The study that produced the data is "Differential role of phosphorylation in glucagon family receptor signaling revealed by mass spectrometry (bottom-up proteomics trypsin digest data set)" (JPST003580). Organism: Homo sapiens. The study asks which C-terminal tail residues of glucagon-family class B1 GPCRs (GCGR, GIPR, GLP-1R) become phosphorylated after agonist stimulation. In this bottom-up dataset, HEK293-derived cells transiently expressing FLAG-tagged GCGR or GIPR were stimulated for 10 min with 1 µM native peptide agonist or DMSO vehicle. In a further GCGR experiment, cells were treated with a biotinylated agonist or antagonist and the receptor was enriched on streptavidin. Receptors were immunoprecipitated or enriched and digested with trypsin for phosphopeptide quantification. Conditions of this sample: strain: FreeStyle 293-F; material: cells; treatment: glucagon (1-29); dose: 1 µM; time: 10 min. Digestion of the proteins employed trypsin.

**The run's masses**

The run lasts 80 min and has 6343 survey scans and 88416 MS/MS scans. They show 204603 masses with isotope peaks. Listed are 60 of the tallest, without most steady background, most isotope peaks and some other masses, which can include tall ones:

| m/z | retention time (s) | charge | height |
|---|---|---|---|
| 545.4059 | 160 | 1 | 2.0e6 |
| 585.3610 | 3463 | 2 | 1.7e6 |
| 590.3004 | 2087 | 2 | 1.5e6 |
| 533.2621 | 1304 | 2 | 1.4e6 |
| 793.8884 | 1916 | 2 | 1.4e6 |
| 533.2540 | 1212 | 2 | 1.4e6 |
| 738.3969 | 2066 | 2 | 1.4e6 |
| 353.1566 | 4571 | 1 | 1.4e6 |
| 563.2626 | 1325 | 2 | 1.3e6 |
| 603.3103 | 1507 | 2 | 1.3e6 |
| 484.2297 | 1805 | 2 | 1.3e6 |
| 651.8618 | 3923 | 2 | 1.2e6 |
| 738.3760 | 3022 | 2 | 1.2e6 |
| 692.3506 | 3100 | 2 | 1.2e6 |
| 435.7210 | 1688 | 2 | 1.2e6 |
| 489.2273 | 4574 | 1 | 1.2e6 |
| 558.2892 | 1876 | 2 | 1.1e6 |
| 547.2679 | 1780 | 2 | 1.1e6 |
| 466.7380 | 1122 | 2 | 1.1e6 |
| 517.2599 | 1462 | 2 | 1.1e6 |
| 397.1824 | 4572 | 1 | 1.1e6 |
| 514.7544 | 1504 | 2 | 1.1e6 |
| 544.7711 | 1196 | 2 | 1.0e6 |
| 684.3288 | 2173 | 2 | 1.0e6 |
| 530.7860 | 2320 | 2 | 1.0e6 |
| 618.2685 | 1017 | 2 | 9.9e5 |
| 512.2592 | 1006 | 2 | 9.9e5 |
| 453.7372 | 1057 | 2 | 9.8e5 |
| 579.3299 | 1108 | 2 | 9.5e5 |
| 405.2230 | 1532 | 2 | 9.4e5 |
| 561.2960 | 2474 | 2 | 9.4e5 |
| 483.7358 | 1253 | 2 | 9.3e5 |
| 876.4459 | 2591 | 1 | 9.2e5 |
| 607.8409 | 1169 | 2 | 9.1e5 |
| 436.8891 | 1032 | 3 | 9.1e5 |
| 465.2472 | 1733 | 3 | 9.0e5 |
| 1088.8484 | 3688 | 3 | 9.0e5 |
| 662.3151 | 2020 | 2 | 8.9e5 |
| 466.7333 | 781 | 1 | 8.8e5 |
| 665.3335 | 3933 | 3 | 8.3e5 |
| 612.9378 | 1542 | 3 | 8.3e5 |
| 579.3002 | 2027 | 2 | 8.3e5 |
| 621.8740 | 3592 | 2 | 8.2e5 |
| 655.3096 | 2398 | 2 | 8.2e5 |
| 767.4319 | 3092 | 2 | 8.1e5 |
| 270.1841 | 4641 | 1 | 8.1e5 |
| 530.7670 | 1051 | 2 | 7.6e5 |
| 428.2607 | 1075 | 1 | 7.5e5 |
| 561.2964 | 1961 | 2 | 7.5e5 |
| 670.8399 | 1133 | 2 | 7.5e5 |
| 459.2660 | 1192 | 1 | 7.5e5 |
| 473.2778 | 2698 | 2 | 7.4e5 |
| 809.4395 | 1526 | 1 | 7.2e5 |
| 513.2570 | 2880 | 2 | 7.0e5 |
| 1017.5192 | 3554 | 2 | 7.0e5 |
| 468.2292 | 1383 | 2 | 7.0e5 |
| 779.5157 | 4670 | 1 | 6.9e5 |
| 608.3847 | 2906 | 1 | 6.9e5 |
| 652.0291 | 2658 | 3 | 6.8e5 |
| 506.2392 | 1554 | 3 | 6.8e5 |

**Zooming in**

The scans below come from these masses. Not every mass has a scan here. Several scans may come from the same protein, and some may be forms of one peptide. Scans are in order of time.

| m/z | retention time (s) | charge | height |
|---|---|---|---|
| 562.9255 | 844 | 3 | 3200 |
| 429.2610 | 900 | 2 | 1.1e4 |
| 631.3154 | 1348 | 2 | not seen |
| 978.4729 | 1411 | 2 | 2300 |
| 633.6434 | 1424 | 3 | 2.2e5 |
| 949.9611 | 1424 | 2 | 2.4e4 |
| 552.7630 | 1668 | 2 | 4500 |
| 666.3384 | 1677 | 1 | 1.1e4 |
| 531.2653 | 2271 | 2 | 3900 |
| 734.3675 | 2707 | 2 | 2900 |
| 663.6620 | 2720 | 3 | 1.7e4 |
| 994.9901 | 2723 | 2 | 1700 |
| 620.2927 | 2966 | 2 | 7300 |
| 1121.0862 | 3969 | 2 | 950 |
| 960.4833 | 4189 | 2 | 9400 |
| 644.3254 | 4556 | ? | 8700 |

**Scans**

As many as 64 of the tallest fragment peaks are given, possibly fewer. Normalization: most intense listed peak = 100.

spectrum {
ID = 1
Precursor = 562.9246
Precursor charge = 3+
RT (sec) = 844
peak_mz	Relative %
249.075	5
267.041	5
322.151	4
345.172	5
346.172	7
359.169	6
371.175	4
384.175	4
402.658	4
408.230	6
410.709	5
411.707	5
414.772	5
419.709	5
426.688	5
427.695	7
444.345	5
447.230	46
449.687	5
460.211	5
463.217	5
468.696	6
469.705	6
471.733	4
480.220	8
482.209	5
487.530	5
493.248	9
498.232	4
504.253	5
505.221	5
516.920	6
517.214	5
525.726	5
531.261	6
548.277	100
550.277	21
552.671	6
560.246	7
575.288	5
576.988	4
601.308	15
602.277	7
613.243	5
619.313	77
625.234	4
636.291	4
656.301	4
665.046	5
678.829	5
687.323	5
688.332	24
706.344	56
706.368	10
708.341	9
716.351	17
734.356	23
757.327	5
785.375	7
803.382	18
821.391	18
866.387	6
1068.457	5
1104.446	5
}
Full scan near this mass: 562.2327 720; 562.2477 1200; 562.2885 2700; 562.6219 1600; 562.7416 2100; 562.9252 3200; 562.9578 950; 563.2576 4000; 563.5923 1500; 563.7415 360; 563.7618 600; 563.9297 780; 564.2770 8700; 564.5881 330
First choice: GQLHGGPSSC(+57.02)SATGTNR, 99%
Annotated peaks: 548.277 is y5; 619.313 is y6; 706.344 is y7; 447.230 is y4; 688.332 is y7-18; 734.356 is b8; 550.277 is b6; 803.382 is b9-18; 821.391 is b9; 716.351 is b8-18; 601.308 is y6-18; 493.248 is b5; 560.246 is y11-18^2; 531.261 is y5-17; 866.387 is y8; 359.169 is b8-17^2; 468.696 is y9-17^2; 482.209 is b10-18^2; 1068.457 is b11; 525.726 is b11-18^2

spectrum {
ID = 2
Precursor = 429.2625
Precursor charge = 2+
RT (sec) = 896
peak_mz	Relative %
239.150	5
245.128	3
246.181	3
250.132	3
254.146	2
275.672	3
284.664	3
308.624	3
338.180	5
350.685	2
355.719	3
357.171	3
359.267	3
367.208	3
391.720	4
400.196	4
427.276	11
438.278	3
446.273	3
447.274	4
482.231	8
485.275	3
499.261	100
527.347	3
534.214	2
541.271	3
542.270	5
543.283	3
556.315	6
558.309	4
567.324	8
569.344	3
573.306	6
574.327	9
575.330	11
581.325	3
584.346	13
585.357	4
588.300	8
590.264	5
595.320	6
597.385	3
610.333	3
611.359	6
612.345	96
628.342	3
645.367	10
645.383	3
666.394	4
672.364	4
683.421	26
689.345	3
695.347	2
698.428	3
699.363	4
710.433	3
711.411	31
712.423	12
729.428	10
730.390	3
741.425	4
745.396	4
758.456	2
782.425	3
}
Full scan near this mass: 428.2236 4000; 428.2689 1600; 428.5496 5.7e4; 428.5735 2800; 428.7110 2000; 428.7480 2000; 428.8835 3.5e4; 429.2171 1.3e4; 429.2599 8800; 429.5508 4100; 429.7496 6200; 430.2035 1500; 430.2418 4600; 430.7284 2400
First choice: VRQDLVK, 85%
Annotated peaks: 499.261 is b4; 612.345 is b5; 711.411 is b6; 683.421 is a6; 584.346 is y5-18; 482.231 is b4-17; 595.320 is b5-17; 239.150 is b2-17; 741.425 is y6-17; 400.196 is int. RQD; 359.267 is y3; 250.132 is b4^2; 367.208 is b3-17; 246.181 is y2; 758.456 is y6

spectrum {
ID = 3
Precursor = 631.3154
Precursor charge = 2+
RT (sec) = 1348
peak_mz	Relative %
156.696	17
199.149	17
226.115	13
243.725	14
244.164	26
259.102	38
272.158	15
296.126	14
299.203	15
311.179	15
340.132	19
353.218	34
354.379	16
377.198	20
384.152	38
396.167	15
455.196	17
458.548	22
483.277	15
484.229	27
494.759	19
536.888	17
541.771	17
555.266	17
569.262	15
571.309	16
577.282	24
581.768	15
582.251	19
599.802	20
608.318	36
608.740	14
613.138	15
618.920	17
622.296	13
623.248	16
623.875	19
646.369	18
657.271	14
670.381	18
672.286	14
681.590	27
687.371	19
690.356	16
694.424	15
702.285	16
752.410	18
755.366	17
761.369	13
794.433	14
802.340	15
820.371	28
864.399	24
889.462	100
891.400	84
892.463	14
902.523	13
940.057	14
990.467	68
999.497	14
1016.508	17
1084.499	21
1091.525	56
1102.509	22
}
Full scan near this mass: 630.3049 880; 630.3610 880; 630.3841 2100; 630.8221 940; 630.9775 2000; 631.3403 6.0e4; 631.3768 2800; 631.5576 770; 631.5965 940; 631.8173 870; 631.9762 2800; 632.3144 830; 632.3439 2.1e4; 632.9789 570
First choice: (+57.02)-LTVAENEAETK, 80%
Annotated peaks: 891.400 is y8; 990.467 is y9; 1091.525 is y10; 353.218 is b3-18; 820.371 is y7; 244.164 is a2; 577.282 is y5; 377.198 is y3; 571.309 is b5; 272.158 is b2

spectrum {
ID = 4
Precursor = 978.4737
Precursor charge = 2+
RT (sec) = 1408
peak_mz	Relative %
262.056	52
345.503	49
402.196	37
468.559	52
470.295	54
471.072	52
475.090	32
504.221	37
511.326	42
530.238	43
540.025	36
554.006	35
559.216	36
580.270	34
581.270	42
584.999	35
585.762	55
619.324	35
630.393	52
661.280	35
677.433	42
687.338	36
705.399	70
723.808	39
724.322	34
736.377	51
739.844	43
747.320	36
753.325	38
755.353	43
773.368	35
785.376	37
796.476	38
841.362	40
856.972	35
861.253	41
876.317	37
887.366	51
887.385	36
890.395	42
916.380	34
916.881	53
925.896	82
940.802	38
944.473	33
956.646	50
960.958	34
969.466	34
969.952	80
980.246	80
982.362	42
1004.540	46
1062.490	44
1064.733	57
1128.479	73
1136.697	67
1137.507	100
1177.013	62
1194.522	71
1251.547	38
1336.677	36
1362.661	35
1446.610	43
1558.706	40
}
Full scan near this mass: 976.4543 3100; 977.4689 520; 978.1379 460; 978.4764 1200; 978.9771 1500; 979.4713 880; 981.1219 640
First choice: VLGQLH(+57.02)GGPSSC(+57.02)SATGTNR, 35%
Annotated peaks: 1137.507 is y11; 969.952 is precursor-17^2; 1194.522 is y12; 705.399 is b6; 755.353 is b15^2; 511.326 is b5; 1558.706 is y15; 1251.547 is y13; 619.324 is y6; 969.466 is precursor-18^2

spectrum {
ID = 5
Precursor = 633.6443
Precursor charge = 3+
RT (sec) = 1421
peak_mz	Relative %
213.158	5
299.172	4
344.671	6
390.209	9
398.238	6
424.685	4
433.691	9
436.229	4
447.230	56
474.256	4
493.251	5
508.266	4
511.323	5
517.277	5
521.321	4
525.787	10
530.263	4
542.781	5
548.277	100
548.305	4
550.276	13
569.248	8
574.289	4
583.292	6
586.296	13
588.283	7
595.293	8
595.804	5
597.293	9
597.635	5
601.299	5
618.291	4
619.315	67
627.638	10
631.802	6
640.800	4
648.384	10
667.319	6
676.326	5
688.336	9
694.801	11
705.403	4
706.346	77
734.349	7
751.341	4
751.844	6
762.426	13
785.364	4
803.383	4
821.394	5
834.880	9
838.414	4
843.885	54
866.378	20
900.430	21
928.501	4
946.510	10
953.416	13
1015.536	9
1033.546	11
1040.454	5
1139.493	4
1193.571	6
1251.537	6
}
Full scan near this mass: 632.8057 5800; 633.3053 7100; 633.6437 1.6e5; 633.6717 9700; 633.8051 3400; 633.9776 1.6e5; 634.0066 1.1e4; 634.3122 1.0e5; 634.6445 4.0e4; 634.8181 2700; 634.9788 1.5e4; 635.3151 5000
Compared with scan 1, the neutral mass is about 212.16 Da heavier. The peaks in common include scan 1's y4, y5, y6, y7 and y8. Shifted by that mass: scan 1's b5 to 705.403 (b7 here), b6 to 762.426 (b8 here), b8 to 946.510 (b10 here), b9 to 1033.546 (b11 here).
First choice: VLGQLHGGPSSC(+57.02)SATGTNR, 99%
Annotated peaks: 548.277 is y5; 706.346 is y7; 619.315 is y6; 447.230 is y4; 843.885 is y17^2; 900.430 is y18^2; 866.378 is y8; 953.416 is y9; 762.426 is b8; 694.801 is y14^2; 1033.546 is b11; 648.384 is b6; 627.638 is precursor-18^3; 946.510 is b10; 834.880 is y17-18^2; 688.336 is y7-18; 390.209 is y3; 433.691 is y8^2; 597.293 is b12^2; 1015.536 is b11-18; 569.248 is y11^2; 588.283 is b12-18^2; 1251.537 is y13; 398.238 is b4; 1193.571 is b12; 667.319 is b14-18^2; 344.671 is y7-18^2; 751.844 is y15^2 isotope; 631.802 is b13-18^2; 676.326 is b14^2; 1040.454 is y10; 213.158 is b2; 511.323 is b5; 517.277 is b11^2; 601.299 is y6-18; 928.501 is b10-18; 508.266 is b11-18^2; 640.800 is b13^2; 705.403 is b7; 299.172 is int. LGQ; 436.229 is int. GQLH; 424.685 is y8-18^2; 530.263 is y5-18; 751.341 is y15^2

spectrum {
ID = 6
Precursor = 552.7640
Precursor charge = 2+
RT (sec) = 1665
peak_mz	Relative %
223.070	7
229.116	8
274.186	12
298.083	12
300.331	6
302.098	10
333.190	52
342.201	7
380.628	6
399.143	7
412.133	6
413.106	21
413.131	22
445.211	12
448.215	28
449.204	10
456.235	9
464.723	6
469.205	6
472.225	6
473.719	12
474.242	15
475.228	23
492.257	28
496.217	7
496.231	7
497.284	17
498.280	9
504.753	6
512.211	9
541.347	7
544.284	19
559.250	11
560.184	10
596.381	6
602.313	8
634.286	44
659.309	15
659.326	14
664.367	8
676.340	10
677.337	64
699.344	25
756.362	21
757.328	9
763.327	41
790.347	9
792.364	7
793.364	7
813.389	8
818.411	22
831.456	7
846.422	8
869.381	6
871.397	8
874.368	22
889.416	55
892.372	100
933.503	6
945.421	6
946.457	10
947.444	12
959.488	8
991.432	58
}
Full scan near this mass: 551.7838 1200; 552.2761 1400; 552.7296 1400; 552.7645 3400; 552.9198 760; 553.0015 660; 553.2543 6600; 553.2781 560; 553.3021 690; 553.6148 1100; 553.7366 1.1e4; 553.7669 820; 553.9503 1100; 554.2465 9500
First choice: IVEEGEDWK, 99%
Annotated peaks: 892.372 is y7; 991.432 is y8; 333.190 is y2; 634.286 is y5; 763.327 is y6; 448.215 is y3; 874.368 is y7-18; 559.250 is y4-18; 302.098 is int. GED; 496.217 is y8^2; 342.201 is b3

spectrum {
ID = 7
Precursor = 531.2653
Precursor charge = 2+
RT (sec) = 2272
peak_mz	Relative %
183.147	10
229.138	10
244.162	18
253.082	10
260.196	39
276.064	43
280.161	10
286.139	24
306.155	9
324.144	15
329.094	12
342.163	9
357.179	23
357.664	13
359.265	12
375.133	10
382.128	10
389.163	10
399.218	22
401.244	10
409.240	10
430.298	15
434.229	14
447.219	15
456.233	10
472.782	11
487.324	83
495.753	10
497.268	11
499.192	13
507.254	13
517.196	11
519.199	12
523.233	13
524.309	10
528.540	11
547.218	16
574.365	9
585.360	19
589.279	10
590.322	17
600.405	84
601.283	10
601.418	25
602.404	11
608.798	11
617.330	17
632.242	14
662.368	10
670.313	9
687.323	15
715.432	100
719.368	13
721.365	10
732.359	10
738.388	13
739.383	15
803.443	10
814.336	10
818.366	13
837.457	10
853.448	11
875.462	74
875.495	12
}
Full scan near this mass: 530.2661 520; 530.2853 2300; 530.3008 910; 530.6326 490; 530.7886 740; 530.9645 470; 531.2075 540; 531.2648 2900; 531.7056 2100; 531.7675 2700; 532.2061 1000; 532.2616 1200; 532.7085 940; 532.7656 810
First choice: ADC(+57.02)DLGAVLK, 99%
Annotated peaks: 715.432 is y7; 600.405 is y6; 487.324 is y5; 875.462 is y8; 260.196 is y2; 286.139 is int. DLG; 357.179 is int. DLGA; 244.162 is y5^2; 430.298 is y4; 632.242 is b6; 359.265 is y3; 329.094 is b3-18; 495.753 is y9^2

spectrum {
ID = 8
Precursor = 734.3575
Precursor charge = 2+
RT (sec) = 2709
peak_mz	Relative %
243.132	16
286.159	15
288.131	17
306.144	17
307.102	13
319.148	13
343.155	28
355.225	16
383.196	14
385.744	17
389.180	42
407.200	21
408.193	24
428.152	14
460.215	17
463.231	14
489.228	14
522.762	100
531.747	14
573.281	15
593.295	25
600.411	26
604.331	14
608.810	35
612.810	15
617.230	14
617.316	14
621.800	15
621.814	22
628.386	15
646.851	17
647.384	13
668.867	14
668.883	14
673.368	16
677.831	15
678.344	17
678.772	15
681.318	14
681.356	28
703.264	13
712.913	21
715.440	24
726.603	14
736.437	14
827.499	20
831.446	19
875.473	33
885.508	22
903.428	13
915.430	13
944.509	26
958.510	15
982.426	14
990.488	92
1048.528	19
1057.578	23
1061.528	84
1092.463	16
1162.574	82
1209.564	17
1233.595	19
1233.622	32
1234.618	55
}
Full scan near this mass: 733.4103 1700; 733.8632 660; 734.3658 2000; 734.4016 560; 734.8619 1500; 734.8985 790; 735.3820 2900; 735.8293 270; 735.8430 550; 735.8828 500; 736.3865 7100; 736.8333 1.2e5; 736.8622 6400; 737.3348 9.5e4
Against scan 7, the neutral mass is about 406.18 Da heavier. Recurring here: scan 7's y6, y7 and y8.
First choice: AYATADC(+57.02)DLGAVLK, 99%
Annotated peaks: 522.762 is y10-17^2; 990.488 is y9; 1061.528 is y10; 1162.574 is y11; 389.180 is b4-18; 608.810 is y12-17^2; 875.473 is y8; 1233.622 is y12; 600.411 is y6; 715.440 is y7; 407.200 is b4; 288.131 is b3-18; 460.215 is b5-18; 306.144 is b3; 573.281 is y11-17^2; 617.316 is y12^2

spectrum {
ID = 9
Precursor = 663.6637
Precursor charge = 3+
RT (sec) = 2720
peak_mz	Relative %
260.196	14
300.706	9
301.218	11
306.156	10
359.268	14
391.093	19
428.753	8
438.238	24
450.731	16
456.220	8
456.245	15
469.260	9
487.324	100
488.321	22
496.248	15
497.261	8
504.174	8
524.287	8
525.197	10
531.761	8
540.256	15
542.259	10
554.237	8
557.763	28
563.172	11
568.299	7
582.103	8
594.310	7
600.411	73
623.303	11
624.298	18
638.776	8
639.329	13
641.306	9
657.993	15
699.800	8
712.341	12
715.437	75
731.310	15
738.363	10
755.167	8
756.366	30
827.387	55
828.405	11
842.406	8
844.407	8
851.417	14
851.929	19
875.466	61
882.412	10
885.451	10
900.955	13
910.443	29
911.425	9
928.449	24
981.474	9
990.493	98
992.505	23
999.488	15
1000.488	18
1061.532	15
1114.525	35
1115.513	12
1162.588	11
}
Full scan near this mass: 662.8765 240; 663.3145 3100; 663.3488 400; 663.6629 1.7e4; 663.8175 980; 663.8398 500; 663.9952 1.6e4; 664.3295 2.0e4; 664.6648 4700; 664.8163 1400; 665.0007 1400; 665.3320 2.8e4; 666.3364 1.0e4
Relative to scan 8, the neutral mass is about 521.27 Da heavier. The peaks in common include that scan's y6, y7, y8, y9, y10 and y11. Moved by the same mass: that scan's b4 to 928.449 (b9 here).
First choice: STVPHAYATADC(+57.02)DLGAVLK, 99%
Annotated peaks: 487.324 is y5; 990.493 is y9; 715.437 is y7; 600.411 is y6; 875.466 is y8; 1114.525 is b11; 756.366 is b7; 910.443 is b9-18; 557.763 is b11^2; 438.238 is y8^2; 928.449 is b9; 391.093 is int. DC(+57.02)D; 1000.488 is b10 isotope; 999.488 is b10; 540.256 is int. PHAYA; 1061.532 is y10; 657.993 is precursor-17^3; 359.268 is y3; 851.417 is y16^2; 260.196 is y2; 900.955 is y17^2; 1162.588 is y11; 306.156 is int. PHA; 738.363 is b7-18; 981.474 is b10-18; 300.706 is y6^2; 641.306 is int. PHAYAT; 842.406 is y16-18^2; 504.174 is int. DC(+57.02)DL

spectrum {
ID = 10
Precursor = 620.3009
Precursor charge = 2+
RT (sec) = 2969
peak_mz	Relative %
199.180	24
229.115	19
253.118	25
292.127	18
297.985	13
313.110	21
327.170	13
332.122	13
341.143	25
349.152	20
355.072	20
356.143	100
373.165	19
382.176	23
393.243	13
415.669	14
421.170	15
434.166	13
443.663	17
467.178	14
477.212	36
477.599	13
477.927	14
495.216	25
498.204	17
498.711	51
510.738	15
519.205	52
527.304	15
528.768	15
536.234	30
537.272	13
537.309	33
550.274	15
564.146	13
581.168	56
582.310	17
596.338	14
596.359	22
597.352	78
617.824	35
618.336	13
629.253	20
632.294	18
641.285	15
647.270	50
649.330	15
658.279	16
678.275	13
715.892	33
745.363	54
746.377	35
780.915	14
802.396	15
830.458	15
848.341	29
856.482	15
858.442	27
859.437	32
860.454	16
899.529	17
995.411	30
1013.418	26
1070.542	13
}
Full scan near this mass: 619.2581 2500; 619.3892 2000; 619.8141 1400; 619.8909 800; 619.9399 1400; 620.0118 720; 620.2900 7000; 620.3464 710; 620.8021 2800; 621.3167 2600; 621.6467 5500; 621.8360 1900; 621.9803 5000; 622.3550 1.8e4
First choice: LLPEEYQGGSF, 55%
Annotated peaks: 745.363 is b6; 477.212 is y5-18; 995.411 is y9-18; 1013.418 is y9; 253.118 is y2; 495.216 is y5; 199.180 is a2; 349.152 is y4-18; 292.127 is y3-18; 582.310 is b5; 658.279 is y6

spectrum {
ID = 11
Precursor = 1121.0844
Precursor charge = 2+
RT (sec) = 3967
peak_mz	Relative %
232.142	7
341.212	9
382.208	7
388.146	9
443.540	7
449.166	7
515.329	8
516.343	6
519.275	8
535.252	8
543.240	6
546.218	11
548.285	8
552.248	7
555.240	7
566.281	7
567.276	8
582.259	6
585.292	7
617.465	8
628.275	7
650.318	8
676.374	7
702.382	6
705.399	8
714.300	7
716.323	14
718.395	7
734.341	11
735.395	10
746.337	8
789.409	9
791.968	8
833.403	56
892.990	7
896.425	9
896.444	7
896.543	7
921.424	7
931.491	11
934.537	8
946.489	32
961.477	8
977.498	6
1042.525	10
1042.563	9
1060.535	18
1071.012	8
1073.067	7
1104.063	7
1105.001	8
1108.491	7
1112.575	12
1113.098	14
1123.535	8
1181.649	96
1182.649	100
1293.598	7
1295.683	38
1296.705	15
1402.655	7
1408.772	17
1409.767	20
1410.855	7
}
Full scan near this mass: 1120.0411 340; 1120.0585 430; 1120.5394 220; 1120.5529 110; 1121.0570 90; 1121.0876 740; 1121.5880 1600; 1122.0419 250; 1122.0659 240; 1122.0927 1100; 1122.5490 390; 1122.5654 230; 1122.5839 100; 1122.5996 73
First choice: GIDEFTAVINPPQAC(+57.02)ILAVGR, 90%
Annotated peaks: 1182.649 is y11 isotope; 1181.649 is y11; 833.403 is b8; 1295.683 is y12; 946.489 is b9; 1409.767 is y13 isotope; 1060.535 is b10; 1408.772 is y13; 716.323 is b7-18; 1112.575 is precursor-17^2; 734.341 is b7; 1042.525 is b10-18; 515.329 is y5; 232.142 is y2

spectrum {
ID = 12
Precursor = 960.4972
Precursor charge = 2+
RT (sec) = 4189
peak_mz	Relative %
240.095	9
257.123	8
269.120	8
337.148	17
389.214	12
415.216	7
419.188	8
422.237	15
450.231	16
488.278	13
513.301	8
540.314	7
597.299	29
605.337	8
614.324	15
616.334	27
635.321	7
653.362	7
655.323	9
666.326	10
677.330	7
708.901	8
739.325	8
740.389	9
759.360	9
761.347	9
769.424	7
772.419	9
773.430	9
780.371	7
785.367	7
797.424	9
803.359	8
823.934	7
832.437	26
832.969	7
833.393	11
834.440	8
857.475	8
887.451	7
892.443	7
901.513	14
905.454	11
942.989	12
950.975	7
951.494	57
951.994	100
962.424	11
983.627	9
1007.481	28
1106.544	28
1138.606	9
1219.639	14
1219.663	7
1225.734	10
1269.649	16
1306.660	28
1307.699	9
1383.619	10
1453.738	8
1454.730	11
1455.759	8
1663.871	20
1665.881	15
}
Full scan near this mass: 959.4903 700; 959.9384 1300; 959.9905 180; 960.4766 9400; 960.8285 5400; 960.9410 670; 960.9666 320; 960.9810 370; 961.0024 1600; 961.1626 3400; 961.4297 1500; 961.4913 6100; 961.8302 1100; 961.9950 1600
First choice: QQPLFSLVDFEQVVDR, 99%
Annotated peaks: 951.994 is precursor-17^2; 951.494 is precursor-18^2; 597.299 is b5-17; 1306.660 is y11; 1007.481 is y8; 1106.544 is y9; 616.334 is y5; 832.437 is y14^2; 1663.871 is y14; 337.148 is b3-17; 450.231 is b4-17; 614.324 is b5; 1219.639 is y10; 488.278 is y4; 389.214 is y3; 1454.730 is y12 isotope; 797.424 is b7-17; 240.095 is b2-17; 1453.738 is y12; 257.123 is b2; 415.216 is int. SLVD; 887.451 is y15-18^2; 892.443 is y7; 823.934 is y14-17^2

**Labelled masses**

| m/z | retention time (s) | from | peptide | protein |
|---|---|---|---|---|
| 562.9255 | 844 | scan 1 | GQLHGGPSSC(+57.02)SATGTNR | Protease 1 (P15636) of Achromobacter lyticus, a contaminant |
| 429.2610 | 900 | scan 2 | VRQDLVK | PDHX |
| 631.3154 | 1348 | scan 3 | (+57.02)-LTVAENEAETK (uncertain) | EPRS1, if the peptide is right |
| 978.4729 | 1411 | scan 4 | VLGQLH(+57.02)GGPSSC(+57.02)SATGTNR (only a guess) | Protease 1 (P15636) of Achromobacter lyticus, a contaminant, if the peptide is right |
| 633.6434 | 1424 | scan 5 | VLGQLHGGPSSC(+57.02)SATGTNR | Protease 1 (P15636) of Achromobacter lyticus, a contaminant |
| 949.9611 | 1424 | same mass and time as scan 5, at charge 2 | VLGQLHGGPSSC(+57.02)SATGTNR | Protease 1 (P15636) of Achromobacter lyticus, a contaminant |
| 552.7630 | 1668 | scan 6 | IVEEGEDWK | PDHX |
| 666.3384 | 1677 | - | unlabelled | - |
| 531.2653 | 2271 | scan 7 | ADC(+57.02)DLGAVLK | PDHX |
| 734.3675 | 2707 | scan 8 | AYATADC(+57.02)DLGAVLK | PDHX |
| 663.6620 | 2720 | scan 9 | STVPHAYATADC(+57.02)DLGAVLK | PDHX |
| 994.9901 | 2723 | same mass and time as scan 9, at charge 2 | STVPHAYATADC(+57.02)DLGAVLK | PDHX |
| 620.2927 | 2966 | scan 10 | LLPEEYQGGSF (uncertain) | PDHX, if the peptide is right |
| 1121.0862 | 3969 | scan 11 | GIDEFTAVINPPQAC(+57.02)ILAVGR | PDHX |
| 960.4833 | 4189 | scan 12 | QQPLFSLVDFEQVVDR | TUBGCP4 |
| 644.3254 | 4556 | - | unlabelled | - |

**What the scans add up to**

- Scans 1 and 5: 2 peptides of Protease 1 (P15636, Achromobacter lyticus), a common contaminant. These scans cover residues 410-428 of its 653 residues. Scan 4 may belong here too.
- Scans 2, 6, 7, 8, 9 and 11: 6 peptides of Pyruvate dehydrogenase protein X component, mitochondrial (PDHX, O00330). These scans cover residues 131-139, 296-321 and 424-444 of its 501 residues. Scan 10 may belong here too.